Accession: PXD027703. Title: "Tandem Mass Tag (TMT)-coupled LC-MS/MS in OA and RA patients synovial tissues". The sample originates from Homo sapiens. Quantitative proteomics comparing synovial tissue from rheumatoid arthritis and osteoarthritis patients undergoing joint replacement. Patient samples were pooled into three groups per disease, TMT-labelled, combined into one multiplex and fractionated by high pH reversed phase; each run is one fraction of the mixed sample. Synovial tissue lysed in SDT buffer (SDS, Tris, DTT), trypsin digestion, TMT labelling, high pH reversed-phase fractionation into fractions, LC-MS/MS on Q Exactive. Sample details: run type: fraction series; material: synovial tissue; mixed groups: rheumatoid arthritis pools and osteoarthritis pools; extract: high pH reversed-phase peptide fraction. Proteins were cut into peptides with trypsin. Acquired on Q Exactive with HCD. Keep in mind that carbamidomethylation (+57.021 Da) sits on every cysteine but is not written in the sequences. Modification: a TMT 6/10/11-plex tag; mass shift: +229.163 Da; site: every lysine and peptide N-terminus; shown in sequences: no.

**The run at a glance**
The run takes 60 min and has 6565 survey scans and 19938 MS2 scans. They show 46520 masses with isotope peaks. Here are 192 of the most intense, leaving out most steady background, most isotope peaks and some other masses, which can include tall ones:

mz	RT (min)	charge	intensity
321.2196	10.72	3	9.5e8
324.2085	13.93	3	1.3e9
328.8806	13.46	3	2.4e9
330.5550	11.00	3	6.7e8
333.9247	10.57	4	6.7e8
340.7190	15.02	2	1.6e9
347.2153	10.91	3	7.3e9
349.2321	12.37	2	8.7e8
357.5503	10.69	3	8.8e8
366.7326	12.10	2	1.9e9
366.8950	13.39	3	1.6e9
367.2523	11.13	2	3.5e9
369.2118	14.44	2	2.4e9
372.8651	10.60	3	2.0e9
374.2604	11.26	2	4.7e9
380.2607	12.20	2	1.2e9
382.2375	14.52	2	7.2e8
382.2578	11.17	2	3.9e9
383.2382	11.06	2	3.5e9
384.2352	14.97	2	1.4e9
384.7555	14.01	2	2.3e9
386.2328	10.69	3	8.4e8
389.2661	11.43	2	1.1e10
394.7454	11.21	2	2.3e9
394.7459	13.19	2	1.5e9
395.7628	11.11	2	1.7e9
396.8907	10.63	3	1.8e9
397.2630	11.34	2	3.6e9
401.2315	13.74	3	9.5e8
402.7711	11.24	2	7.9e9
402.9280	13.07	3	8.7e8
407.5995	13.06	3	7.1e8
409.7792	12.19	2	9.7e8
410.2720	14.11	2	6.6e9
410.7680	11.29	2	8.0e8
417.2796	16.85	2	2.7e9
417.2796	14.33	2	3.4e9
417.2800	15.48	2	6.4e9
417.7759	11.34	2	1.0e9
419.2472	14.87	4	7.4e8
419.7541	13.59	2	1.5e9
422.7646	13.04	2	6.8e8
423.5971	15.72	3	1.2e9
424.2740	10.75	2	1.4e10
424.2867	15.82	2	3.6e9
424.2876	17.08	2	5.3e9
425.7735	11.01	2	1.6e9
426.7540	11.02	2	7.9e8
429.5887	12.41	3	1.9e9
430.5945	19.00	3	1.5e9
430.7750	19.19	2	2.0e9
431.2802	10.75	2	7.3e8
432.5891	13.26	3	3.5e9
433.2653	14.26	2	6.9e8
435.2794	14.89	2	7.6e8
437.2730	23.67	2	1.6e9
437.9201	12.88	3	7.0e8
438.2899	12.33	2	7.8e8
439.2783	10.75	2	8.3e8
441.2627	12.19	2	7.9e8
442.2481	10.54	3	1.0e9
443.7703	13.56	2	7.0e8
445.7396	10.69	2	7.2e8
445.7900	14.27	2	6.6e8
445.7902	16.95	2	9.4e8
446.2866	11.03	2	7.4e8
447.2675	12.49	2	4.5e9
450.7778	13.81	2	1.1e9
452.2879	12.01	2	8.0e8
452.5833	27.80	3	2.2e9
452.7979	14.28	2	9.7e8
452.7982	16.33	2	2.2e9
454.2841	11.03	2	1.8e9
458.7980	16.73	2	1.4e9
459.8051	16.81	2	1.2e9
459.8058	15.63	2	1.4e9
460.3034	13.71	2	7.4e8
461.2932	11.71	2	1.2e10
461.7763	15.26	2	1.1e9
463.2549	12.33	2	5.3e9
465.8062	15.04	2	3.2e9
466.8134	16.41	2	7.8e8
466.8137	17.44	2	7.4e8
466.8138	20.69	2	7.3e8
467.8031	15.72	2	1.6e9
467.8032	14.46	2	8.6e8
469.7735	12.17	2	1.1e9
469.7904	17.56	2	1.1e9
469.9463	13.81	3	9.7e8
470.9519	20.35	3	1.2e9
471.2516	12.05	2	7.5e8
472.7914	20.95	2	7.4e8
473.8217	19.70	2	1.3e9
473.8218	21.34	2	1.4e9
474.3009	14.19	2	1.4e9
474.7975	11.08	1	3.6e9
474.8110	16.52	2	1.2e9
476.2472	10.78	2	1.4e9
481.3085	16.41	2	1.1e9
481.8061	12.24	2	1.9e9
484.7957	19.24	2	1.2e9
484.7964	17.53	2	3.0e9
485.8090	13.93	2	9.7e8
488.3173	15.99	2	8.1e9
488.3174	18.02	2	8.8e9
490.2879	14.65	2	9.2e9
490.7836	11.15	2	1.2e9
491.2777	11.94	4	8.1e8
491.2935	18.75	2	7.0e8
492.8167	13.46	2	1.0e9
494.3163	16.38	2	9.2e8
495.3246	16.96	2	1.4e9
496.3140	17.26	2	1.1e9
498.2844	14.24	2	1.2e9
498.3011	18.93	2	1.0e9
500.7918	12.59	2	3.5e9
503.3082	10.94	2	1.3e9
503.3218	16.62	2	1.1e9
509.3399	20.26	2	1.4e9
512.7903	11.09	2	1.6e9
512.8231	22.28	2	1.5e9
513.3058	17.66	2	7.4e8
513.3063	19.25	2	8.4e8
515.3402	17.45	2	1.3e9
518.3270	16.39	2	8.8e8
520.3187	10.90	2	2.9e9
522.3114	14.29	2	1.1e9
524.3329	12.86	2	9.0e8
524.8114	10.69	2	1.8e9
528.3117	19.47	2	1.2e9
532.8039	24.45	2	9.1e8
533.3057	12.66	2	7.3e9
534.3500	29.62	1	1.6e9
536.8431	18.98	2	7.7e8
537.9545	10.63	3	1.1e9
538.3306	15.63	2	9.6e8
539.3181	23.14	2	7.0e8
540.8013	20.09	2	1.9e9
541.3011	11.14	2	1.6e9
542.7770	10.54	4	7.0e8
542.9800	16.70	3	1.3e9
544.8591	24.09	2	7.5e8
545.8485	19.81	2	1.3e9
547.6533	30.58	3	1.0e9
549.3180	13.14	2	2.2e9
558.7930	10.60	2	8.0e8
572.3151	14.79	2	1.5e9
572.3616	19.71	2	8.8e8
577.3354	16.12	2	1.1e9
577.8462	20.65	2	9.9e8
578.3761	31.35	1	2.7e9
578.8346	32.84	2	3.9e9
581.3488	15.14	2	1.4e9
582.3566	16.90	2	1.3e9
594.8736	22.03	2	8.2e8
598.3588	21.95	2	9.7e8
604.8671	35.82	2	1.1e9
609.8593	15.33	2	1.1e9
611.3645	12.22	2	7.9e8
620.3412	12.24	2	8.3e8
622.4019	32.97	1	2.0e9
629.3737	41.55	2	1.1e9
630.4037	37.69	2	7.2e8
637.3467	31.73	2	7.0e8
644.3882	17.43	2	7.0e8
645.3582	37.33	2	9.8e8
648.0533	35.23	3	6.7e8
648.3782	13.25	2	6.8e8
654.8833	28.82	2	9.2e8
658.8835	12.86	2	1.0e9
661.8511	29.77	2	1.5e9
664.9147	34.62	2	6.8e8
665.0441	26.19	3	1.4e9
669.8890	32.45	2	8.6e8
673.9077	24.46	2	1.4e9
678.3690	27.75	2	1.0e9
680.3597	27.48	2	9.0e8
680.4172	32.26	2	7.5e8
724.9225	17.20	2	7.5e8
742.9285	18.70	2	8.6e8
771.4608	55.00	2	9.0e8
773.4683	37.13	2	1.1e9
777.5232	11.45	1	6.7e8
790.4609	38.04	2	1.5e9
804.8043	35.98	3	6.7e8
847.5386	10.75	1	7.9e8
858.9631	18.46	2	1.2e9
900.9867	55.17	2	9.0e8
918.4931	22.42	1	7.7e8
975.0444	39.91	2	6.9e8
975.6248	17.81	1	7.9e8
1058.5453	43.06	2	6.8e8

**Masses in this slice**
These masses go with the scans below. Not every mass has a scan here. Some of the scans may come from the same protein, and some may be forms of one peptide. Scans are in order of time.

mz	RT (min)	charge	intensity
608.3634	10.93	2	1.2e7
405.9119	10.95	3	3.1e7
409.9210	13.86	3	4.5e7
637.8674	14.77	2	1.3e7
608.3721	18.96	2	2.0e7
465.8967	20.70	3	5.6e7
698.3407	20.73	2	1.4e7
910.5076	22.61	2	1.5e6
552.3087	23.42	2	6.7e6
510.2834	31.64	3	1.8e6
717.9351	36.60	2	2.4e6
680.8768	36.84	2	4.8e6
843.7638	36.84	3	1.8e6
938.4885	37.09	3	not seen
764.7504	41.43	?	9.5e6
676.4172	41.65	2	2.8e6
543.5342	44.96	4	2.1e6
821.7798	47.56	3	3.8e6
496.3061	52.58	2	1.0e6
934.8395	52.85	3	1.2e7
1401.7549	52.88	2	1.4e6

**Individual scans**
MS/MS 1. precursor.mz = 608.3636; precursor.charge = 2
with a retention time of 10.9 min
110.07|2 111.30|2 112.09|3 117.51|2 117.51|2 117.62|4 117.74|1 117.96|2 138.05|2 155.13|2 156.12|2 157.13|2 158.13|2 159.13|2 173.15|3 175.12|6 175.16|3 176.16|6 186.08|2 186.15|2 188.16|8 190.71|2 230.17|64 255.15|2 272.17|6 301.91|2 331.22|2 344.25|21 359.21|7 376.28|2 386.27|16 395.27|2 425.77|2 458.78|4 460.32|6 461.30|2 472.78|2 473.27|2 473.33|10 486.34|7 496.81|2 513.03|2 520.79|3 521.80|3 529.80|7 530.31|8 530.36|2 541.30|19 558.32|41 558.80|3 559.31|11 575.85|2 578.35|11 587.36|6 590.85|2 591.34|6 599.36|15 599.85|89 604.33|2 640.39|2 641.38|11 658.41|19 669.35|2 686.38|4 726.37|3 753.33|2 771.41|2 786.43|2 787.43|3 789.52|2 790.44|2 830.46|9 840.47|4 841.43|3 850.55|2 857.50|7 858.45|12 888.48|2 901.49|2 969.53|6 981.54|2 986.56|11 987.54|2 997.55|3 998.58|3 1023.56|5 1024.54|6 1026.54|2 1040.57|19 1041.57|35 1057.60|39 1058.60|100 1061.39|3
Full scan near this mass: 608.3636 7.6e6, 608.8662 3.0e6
Peptide: RGDQGPK
Certainty: fairly confident
Ions assigned:
immonium R-NH3	112.09
whole tag	230.17
y1	376.28
b1	386.27
y2	473.33
y3	530.36
b3-NH3	541.30
b3	558.32
parent-H2O²⁺	599.36
parent-NH3²⁺	599.85
y4-NH3	641.38
y4	658.41
b4-NH3	669.35
b4	686.38
b5-NH3	726.37
y6	830.46
b6	840.47

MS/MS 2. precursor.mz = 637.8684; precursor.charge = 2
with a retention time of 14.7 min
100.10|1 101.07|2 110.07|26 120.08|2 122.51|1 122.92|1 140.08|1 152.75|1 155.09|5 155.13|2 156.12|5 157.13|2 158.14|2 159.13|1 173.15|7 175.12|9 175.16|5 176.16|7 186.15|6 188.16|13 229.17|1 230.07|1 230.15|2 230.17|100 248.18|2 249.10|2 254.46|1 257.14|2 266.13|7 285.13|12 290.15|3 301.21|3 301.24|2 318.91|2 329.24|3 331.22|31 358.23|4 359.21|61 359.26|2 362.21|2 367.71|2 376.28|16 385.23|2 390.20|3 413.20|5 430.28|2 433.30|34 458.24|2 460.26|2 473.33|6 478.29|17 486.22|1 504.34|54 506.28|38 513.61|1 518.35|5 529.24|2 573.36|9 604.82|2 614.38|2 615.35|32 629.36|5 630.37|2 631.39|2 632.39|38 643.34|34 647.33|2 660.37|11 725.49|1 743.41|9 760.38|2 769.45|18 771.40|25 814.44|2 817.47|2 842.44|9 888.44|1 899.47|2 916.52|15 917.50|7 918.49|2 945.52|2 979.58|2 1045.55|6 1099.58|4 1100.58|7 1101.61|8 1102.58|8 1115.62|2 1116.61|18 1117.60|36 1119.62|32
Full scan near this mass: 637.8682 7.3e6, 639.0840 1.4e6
Peptide: unknown

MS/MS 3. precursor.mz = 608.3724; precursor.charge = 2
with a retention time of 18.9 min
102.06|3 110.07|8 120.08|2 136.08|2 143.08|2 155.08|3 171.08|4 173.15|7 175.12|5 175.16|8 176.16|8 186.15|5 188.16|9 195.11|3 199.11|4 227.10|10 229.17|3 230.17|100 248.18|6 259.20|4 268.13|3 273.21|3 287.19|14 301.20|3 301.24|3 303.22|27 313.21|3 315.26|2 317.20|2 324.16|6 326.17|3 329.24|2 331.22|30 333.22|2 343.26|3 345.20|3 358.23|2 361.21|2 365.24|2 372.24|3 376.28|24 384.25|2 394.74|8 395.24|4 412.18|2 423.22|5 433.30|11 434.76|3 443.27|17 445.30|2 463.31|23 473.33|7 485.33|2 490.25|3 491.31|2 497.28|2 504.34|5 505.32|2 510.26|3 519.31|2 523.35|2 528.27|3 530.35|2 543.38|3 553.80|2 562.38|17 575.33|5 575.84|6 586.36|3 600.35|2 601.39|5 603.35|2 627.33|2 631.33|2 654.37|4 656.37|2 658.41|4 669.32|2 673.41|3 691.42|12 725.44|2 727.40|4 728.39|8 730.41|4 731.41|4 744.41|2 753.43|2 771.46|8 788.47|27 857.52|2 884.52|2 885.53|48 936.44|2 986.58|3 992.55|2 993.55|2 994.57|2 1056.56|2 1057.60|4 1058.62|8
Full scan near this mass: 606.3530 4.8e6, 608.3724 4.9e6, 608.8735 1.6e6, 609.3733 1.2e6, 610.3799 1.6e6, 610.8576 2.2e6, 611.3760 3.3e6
Peptide: TPPEVSK
Certainty: confident
Ions assigned:
immonium E	102.06
whole tag	230.17
a1	303.22
internal-PPE	324.16
internal-PEV	326.17
b1	331.22
y1	376.28
y5²⁺	394.74
internal-PPEV	423.22
y6-NH3²⁺	434.76
y6²⁺	443.27
y2-H2O	445.30
y2	463.31
internal-PPEVS	510.26
y3	562.38
b4	654.37
y4-H2O	673.41
y4	691.42
a5	725.44
b5	753.43
y5	788.47
y6	885.53

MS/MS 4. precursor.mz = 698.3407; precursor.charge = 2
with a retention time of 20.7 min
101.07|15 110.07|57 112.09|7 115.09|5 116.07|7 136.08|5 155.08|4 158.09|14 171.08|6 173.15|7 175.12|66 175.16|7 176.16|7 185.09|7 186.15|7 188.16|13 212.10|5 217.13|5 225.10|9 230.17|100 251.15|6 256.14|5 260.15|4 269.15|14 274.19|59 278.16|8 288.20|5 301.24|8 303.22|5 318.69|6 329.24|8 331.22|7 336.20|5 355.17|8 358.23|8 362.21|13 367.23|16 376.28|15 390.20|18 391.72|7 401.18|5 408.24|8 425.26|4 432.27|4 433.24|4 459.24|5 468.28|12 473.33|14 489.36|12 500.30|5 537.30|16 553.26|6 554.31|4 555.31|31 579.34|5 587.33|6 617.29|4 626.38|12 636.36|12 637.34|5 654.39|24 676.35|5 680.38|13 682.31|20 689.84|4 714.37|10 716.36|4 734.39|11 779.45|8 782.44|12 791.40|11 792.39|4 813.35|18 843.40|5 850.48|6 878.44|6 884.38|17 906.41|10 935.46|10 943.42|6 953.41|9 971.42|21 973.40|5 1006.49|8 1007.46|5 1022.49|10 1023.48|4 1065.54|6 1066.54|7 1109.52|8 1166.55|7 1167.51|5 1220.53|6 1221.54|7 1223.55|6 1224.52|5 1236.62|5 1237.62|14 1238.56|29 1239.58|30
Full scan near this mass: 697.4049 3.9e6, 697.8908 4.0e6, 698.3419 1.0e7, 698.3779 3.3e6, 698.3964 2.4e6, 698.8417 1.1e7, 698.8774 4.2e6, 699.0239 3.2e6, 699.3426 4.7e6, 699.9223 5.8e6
Peptide: CYEMASHLR
Certainty: confident
Ions assigned:
immonium H	110.07
immonium R-NH3	112.09
immonium Y	136.08
y1-NH3	158.09
y1	175.12
whole tag	230.17
y2	288.20
a1	362.21
b1	390.20
y3-NH3	408.24
y3	425.26
b2	553.26
b3	682.31
parent-NH3²⁺	689.84
y6	714.37
b4	813.35
y7	843.40
b5	884.38
a6	943.42
b6-H2O	953.41
b6	971.42
y8	1006.49
b8	1221.54

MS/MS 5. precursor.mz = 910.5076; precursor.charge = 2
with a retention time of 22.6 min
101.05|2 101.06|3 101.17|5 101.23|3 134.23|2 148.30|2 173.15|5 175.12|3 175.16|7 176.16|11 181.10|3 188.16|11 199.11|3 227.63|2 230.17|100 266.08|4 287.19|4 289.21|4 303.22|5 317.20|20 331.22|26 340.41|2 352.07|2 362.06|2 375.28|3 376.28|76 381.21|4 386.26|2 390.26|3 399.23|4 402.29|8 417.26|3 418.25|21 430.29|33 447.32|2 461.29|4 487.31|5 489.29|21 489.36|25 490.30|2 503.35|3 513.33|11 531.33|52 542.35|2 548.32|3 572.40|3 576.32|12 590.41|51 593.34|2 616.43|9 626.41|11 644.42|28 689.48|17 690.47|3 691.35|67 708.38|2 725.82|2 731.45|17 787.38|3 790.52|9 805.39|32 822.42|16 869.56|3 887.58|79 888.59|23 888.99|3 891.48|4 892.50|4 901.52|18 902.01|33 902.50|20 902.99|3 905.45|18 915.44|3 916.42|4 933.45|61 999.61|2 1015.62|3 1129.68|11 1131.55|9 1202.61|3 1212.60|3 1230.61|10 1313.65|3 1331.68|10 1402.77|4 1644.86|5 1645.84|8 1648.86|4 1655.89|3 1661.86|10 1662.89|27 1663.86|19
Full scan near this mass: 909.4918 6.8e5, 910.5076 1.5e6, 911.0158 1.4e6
Peptide: STASDNQPTVTIK
Certainty: fairly confident
Ions assigned:
internal-PT-H2O	181.10
internal-PT	199.11
whole tag	230.17
a1	289.21
b1	317.20
y1	376.28
a2	390.26
internal-PTVT	399.23
b2	418.25
a3	461.29
b3	489.29
y2	489.36
a4	548.32
y3-H2O	572.40
b4	576.32
y3	590.41
y4	689.48
b5	691.35
b6-H2O	787.38
y5	790.52
b6	805.39
y6-H2O	869.56
y6	887.58
parent-NH3²⁺	902.01
b7-H2O	915.44
b7-NH3	916.42
b7	933.45
y8	1129.68
b9	1131.55
a10	1202.61
b10-H2O	1212.60
b10	1230.61
b11-H2O	1313.65
y11	1402.77

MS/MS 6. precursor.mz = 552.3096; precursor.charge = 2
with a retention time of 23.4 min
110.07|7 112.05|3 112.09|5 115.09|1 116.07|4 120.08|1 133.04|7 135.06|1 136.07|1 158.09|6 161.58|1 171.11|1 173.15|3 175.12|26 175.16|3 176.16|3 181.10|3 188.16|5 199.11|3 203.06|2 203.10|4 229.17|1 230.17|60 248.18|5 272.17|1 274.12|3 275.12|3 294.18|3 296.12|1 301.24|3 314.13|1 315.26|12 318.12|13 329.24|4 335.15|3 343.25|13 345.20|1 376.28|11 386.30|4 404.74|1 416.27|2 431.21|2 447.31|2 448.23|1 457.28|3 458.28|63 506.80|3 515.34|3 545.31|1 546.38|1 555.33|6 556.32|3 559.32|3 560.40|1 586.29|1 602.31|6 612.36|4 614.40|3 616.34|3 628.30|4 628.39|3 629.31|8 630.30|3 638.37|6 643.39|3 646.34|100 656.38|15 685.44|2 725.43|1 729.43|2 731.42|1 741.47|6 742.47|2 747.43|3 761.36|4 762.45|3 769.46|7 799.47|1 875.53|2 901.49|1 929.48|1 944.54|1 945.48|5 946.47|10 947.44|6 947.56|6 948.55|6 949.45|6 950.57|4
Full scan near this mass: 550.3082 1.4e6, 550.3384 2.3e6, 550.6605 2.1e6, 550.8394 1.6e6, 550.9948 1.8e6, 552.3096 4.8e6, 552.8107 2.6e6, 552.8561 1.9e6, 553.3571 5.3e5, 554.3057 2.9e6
Peptide: IDPTLCR
Certainty: confident
Ions assigned:
immonium R-NH3	112.09
immonium C(cam)	133.04
y1-NH3	158.09
internal-PT-CO	171.11
y1	175.12
internal-PT-H2O	181.10
internal-PT	199.11
whole tag	230.17
internal-LC	274.12
internal-DPT-H2O	296.12
internal-DPT	314.13
a1	315.26
y2-NH3	318.12
y2	335.15
b1	343.25
y3-NH3	431.21
y3	448.23
b2	458.28
b3	555.33
a4	628.39
y5-NH3	629.31
b4-H2O	638.37
y5	646.34
b4	656.38
a5	741.47
y6	761.36
b5	769.46

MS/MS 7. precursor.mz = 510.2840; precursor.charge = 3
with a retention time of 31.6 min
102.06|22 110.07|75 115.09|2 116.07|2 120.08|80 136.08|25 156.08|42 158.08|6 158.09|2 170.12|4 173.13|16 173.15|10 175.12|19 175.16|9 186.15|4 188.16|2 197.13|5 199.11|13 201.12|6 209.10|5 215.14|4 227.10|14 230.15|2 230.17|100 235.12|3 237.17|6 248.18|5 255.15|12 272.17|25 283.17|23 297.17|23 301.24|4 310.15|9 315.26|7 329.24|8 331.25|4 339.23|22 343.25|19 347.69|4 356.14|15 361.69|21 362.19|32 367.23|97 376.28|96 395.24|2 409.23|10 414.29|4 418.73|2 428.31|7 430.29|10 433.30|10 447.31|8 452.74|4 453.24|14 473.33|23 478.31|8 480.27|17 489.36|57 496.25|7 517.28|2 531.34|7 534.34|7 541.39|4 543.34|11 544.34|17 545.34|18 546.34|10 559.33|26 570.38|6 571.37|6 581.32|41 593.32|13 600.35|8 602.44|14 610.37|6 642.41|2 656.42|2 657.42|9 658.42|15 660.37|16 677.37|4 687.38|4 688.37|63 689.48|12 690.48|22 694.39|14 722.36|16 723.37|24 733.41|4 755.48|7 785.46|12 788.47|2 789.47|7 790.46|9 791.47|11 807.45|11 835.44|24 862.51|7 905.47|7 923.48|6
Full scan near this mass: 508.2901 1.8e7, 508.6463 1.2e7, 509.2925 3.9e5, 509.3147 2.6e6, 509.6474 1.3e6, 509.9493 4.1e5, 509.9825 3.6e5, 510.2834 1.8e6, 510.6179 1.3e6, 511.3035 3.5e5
Peptide: LSEEFLTAHPR
Certainty: confident
Ions assigned:
immonium E	102.06
immonium H	110.07
immonium F	120.08
y1-NH3	158.09
y1	175.12
whole tag	230.17
y2-NH3	255.15
y2	272.17
internal-TAH	310.15
a1	315.26
b1	343.25
y3	409.23
b2	430.29
y4	480.27
a3	531.34
b3	559.33
y5	581.32
y6-NH3	677.37
b4	688.37
a5	807.45
b5	835.44

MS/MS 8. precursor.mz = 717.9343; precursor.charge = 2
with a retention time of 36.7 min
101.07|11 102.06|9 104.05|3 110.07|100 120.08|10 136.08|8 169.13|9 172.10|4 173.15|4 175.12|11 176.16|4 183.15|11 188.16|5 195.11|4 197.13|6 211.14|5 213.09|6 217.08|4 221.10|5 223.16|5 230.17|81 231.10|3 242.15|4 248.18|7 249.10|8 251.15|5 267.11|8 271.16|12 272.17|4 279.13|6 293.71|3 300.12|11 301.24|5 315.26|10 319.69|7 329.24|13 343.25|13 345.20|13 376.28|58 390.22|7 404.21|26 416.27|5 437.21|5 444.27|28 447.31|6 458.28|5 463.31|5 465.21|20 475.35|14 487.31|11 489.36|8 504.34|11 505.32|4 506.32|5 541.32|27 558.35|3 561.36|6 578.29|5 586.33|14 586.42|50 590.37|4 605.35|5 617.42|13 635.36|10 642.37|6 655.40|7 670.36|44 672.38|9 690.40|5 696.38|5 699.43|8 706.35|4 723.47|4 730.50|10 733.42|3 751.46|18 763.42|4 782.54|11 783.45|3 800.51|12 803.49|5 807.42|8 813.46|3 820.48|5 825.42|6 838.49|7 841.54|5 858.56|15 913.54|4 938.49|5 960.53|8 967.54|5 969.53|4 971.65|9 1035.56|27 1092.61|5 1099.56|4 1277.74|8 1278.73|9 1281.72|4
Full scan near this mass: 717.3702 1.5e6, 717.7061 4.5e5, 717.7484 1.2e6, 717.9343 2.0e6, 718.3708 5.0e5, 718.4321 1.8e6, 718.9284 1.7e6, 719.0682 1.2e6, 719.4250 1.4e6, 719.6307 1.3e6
Peptide: IYEPLDVK
Certainty: fairly confident
Ions assigned:
immonium E	102.06
immonium Y	136.08
whole tag	230.17
a1	315.26
b1	343.25
y1	376.28
y2	475.35
b2	506.32
y3	590.37
b3	635.36
y5	800.51
b6	960.53
y7	1092.61

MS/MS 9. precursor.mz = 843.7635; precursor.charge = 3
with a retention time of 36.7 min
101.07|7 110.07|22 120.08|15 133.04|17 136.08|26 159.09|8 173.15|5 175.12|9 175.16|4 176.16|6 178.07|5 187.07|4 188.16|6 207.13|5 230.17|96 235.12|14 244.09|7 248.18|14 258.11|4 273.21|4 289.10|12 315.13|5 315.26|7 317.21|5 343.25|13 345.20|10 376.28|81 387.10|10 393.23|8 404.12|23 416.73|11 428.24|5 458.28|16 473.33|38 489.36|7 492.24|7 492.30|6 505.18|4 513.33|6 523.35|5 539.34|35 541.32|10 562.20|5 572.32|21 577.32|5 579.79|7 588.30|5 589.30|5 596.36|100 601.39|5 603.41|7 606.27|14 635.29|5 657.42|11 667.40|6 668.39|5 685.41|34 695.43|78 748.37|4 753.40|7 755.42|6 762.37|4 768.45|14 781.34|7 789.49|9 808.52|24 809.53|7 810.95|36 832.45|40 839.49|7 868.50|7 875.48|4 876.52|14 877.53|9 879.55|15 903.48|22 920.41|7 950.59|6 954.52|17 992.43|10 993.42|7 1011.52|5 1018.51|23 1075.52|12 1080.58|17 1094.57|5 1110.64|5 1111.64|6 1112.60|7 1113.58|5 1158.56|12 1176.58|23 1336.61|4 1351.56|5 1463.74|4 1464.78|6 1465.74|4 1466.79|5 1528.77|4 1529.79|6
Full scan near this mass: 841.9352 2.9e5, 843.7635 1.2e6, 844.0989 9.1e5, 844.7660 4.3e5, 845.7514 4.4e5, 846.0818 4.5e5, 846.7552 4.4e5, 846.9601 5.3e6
Peptide: IDNLM[+15.9949]ADGTCQDAAIVGYK
Certainty: confident
Ions assigned:
immonium Q	101.07
immonium C(cam)	133.04
immonium Y	136.08
internal-AD	187.07
whole tag	230.17
internal-QD	244.09
internal-DAA	258.11
internal-CQ	289.10
internal-QDA	315.13
a1	315.26
b1	343.25
y1	376.28
internal-CQD	404.12
b2	458.28
internal-TCQD	505.18
y2	539.34
b3	572.32
y3	596.36
a4	657.42
b4-H2O	667.40
b4	685.41
y4	695.43
b5-CH4SO	768.45
y5	808.52
b5	832.45
y6	879.55
b6	903.48
y7	950.59
b7-CH4SO	954.52
b7	1018.51
b8	1075.52
b9-H2O	1158.56
b9	1176.58
b10	1336.61

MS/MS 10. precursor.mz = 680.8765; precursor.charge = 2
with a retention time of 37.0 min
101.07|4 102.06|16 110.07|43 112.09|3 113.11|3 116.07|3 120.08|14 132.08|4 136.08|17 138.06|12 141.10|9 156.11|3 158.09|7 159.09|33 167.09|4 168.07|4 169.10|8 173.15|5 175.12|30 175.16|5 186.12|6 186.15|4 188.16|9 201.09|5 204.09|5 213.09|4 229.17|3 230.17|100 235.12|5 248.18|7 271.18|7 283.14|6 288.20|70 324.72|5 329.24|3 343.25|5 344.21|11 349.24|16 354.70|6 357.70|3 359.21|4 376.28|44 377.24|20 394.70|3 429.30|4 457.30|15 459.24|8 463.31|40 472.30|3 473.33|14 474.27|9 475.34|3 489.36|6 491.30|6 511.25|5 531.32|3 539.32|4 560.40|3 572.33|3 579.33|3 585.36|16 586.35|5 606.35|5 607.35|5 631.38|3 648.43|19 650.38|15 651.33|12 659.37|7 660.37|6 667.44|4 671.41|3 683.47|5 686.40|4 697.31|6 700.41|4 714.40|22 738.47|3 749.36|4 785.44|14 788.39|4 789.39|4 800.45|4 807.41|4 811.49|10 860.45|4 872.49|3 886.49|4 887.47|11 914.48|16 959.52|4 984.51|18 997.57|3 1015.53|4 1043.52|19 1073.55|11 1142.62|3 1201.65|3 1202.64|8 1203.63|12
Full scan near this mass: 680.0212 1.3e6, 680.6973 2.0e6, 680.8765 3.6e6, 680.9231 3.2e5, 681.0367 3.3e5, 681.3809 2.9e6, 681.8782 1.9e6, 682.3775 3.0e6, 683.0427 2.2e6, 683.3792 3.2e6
Peptide: FPGQLN[+0.9840]ADLR
Certainty: fairly confident
Ions assigned:
immonium Q	101.07
immonium R-NH3	112.09
immonium F	120.08
y1-NH3	158.09
y1	175.12
whole tag	230.17
y2-NH3	271.18
internal-PGQ	283.14
y2	288.20
a1	349.24
b1	377.24
y4	474.27
internal-PGQLN[+0.9840]	511.25
b3	531.32
a4	631.38
b4	659.37
b6	887.47
y9	984.51
b8	1073.55

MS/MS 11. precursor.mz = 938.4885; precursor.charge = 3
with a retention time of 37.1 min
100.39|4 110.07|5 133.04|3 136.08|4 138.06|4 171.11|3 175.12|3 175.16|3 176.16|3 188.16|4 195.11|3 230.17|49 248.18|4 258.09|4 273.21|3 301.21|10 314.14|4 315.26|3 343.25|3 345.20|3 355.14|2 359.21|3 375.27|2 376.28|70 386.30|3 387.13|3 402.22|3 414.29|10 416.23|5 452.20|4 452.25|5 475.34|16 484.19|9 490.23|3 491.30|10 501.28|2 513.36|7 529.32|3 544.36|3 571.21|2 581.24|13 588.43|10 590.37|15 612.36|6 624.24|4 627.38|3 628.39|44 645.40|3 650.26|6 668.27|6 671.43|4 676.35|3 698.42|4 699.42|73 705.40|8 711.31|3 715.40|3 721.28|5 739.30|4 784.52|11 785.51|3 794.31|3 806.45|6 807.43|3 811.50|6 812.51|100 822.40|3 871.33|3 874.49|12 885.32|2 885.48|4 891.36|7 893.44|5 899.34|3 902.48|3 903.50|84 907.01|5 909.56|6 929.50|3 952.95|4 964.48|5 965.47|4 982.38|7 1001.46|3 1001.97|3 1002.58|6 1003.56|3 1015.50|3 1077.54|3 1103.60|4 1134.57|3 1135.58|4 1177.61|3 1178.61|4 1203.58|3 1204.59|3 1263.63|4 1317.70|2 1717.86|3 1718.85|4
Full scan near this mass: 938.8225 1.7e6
Peptide: AIVDALPPPCESACTVPTDVDK
Certainty: confident
Ions assigned:
immonium C(cam)	133.04
internal-PP	195.11
whole tag	230.17
internal-PC	258.09
a1	273.21
b1	301.21
internal-PTD	314.14
internal-PPC	355.14
y1	376.28
a2	386.30
internal-PCE	387.13
b2	414.29
internal-PPPC	452.20
y6²⁺	452.25
internal-PPCE	484.19
y2	491.30
b3	513.36
internal-PPCES	571.21
internal-PPPCE	581.24
y3	590.37
b4	628.39
internal-PPPCES	668.27
a5	671.43
b5	699.42
y4	705.40
a6	784.52
y5	806.45
b6	812.51
y6-H2O	885.48
y6	903.50
b7	909.56
y15²⁺	952.95
y9	1263.63

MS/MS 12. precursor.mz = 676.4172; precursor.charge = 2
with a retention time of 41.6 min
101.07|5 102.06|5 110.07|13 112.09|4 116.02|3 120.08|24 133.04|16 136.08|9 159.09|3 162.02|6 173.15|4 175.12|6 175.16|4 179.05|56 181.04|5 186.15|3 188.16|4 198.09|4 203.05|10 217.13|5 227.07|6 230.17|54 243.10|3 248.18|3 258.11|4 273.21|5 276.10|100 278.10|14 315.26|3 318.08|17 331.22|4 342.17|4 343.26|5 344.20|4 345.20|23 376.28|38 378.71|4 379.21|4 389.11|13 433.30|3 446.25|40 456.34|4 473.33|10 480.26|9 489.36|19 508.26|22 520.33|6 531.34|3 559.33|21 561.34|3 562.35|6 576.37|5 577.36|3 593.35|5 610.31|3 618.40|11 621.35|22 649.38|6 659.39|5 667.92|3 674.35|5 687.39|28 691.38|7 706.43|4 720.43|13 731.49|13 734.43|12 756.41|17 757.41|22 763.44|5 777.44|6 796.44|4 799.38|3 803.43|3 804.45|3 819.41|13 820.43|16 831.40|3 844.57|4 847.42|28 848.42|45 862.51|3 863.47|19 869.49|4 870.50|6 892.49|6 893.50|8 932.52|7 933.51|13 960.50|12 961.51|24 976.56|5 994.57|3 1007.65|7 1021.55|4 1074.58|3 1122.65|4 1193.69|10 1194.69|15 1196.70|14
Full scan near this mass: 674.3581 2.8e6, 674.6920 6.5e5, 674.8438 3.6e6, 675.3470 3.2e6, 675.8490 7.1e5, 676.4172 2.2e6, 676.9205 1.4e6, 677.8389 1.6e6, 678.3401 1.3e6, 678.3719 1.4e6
Peptide: DYILELK
Certainty: doubtful
Close rivals: DYIIEIK, doubtful; DYLLEIK, doubtful
Ions assigned, taking the likeliest candidate:
immonium E	102.06
immonium Y	136.08
whole tag	230.17
b1	345.20
y1	376.28
a2	480.26
y2	489.36
b2	508.26
a3	593.35
y3	618.40
b3	621.35
a4	706.43
y4	731.49
b4	734.43
y5	844.57
b5	863.47
b6	976.56

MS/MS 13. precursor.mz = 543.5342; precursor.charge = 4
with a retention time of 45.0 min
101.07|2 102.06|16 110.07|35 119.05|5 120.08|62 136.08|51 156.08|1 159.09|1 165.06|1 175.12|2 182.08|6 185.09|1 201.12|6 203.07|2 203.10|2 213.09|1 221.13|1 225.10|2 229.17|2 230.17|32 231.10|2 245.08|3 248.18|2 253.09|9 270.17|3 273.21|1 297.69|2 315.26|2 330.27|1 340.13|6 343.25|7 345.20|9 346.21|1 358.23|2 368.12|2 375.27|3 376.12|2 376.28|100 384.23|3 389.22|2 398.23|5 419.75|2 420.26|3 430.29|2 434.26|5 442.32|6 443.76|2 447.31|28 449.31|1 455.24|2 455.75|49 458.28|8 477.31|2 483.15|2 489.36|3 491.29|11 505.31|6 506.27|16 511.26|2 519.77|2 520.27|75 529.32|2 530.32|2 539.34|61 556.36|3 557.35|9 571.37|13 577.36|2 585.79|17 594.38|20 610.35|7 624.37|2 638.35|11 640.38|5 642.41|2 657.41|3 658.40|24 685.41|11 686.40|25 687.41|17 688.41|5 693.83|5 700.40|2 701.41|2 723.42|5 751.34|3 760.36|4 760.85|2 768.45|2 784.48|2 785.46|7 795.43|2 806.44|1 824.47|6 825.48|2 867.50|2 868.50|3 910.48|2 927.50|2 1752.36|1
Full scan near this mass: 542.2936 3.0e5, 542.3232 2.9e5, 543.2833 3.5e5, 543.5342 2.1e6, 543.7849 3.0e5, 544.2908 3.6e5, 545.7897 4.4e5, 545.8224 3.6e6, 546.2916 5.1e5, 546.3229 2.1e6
Peptide: DLISHDEMFSDIYK
Certainty: confident
Ions assigned:
immonium E	102.06
immonium H	110.07
immonium F	120.08
immonium Y	136.08
internal-IS	201.12
internal-SD	203.07
internal-SH	225.10
whole tag	230.17
internal-DE	245.08
internal-HD	253.09
y2²⁺	270.17
internal-SHD	340.13
b1	345.20
internal-DEM	376.12
y1	376.28
y4²⁺	384.23
b5-H2O²⁺	389.22
b5²⁺	398.23
a2	430.29
b6²⁺	455.75
b2	458.28
b7-H2O²⁺	511.26
b7²⁺	520.27
y2	539.34
b3	571.37
b8²⁺	585.79
b4-H2O	640.38
b4	658.40
b10-H2O²⁺	693.83
b11-H2O²⁺	751.34
b11²⁺	760.36
b6	910.48

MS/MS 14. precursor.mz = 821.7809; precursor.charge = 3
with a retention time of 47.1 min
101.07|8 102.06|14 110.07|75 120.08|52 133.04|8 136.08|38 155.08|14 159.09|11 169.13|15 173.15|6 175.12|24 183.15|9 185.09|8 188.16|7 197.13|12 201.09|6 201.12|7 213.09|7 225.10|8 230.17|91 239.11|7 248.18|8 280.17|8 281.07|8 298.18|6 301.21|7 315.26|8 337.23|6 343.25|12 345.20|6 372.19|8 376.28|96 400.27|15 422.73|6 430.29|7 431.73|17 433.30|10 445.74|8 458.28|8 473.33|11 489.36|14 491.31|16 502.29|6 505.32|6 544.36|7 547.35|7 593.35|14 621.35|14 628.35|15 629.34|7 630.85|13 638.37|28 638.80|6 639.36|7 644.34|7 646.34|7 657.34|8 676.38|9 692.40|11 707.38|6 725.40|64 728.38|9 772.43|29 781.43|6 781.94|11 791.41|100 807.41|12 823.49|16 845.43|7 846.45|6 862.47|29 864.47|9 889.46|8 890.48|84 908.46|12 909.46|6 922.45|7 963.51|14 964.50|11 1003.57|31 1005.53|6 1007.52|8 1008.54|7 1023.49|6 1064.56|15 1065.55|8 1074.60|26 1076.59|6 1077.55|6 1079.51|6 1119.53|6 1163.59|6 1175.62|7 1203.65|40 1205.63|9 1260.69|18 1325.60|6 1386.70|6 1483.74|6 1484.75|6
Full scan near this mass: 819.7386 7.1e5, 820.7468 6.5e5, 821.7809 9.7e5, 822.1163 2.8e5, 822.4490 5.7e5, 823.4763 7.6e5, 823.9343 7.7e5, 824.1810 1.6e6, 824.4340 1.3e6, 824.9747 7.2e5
Peptide: LGFEDVIAEPVTTHSFDK
Certainty: confident
Ions assigned:
immonium E	102.06
immonium H	110.07
immonium F	120.08
internal-PV-CO	169.13
internal-PV	197.13
internal-AE	201.09
internal-VT	201.12
internal-HS	225.10
whole tag	230.17
internal-TH	239.11
internal-PVT-H2O	280.17
internal-PVT	298.18
a1	315.26
b1	343.25
y1	376.28
b2	400.27
y5-H2O²⁺	422.73
y5²⁺	431.73
y2	491.31
b3	547.35
y3-NH3	621.35
y9²⁺	630.85
y3	638.37
b4	676.38
y4-H2O	707.38
y4	725.40
b5	791.41
y5-NH3	845.43
y5	862.47
b6	890.48
y6	963.51
b7	1003.57
y7	1064.56
b8	1074.60
b9	1203.65
y9	1260.69

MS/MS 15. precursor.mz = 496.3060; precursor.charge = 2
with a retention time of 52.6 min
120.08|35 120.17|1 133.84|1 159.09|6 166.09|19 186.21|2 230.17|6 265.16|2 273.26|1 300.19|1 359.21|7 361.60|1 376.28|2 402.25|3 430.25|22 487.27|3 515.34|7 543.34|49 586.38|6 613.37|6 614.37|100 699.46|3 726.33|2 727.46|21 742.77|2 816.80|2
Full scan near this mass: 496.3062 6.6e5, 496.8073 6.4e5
Peptide: EALAIVF
Certainty: confident
Ions assigned:
immonium F	120.08
y1	166.09
whole tag	230.17
y2	265.16
b1	359.21
a2	402.25
b2	430.25
a3	515.34
b3	543.34
a4	586.38
b4	614.37
a5	699.46
b5	727.46

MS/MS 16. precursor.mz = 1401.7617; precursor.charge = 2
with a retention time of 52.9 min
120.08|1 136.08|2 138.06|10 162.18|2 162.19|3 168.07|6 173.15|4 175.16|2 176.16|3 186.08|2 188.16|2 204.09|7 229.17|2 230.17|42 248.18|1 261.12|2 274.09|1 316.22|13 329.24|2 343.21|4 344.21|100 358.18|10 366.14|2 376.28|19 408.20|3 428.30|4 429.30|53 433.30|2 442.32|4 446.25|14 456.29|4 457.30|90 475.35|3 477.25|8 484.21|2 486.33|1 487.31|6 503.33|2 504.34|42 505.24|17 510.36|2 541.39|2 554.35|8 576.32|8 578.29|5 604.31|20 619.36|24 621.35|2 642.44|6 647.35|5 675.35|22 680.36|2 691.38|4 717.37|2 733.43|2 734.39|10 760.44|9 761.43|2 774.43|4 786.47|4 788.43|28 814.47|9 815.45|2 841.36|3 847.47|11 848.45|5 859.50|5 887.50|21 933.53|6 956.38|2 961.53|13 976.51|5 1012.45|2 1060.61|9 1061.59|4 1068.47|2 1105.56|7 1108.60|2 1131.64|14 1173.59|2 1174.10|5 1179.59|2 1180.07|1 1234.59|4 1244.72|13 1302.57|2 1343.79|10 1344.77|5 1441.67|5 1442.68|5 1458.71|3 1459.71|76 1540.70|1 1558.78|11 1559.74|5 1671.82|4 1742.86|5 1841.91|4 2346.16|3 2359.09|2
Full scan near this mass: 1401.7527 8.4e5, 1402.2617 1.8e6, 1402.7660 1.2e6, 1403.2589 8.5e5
Peptide: NIPPYFVALVPQEEELDDQK
Certainty: fairly confident
Ions assigned:
immonium F	120.08
immonium Y	136.08
whole tag	230.17
internal-PY	261.12
a1	316.22
b1	344.21
internal-PPY	358.18
y1	376.28
a2	429.30
b2	457.30
internal-PQEE	484.21
y2-H2O	486.33
y2-NH3	487.31
y2	504.34
internal-PPYF	505.24
b3	554.35
internal-PYFVA	578.29
internal-PPYFV	604.31
y3	619.36
internal-PPYFVA	675.35
internal-PYFVAL	691.38
y4-NH3	717.37
y4	734.39
b5	814.47
y5	847.47
b6	961.53
y6	976.51
b7	1060.61
y7	1105.56
b8	1131.64
y18²⁺	1173.59
y18²⁺ iso1	1174.10
y8	1234.59
b9	1244.72
b10	1343.79
y10-NH3	1442.68
y10	1459.71
y11	1558.78

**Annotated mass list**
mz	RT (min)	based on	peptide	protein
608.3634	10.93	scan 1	RGDQGPK	EIF4G1
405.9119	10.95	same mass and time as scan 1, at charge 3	RGDQGPK	EIF4G1
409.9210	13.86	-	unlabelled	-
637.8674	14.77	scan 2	unlabelled	-
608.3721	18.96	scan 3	TPPEVSK	SF3B3
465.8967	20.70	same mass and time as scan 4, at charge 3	CYEMASHLR	PFN1
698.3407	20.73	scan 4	CYEMASHLR	PFN1
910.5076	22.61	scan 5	STASDNQPTVTIK	HSPA5
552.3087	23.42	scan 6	IDPTLCR	EIF2S3 (or a close relative)
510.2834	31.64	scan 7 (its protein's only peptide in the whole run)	LSEEFLTAHPR	TBCE (rests on one peptide)
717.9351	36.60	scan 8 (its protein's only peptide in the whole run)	IYEPLDVK	PLA2G4A (rests on one peptide)
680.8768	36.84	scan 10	FPGQLN[+0.9840]ADLR	TUBB4B (or a close relative)
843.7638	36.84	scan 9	IDNLM[+15.9949]ADGTCQDAAIVGYK	PFN1
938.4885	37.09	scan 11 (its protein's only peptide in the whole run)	AIVDALPPPCESACTVPTDVDK	PPA1 (rests on one peptide)
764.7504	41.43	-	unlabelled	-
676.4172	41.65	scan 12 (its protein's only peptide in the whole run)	DYILELK (I or L uncertain)	ABCA6 (or a close relative) (rests on one peptide)
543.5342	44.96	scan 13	DLISHDEMFSDIYK	TPT1
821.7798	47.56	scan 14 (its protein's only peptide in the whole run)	LGFEDVIAEPVTTHSFDK	CAV2 (rests on one peptide)
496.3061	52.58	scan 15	EALAIVF	AOC3
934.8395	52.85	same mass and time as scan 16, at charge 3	NIPPYFVALVPQEEELDDQK	XRCC6
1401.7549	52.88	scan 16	NIPPYFVALVPQEEELDDQK	XRCC6

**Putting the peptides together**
- Scans 4 and 9: 2 peptides of Profilin-1 (PFN1, P07737). These scans cover residues 8-26 and 128-136 of its 140 residues.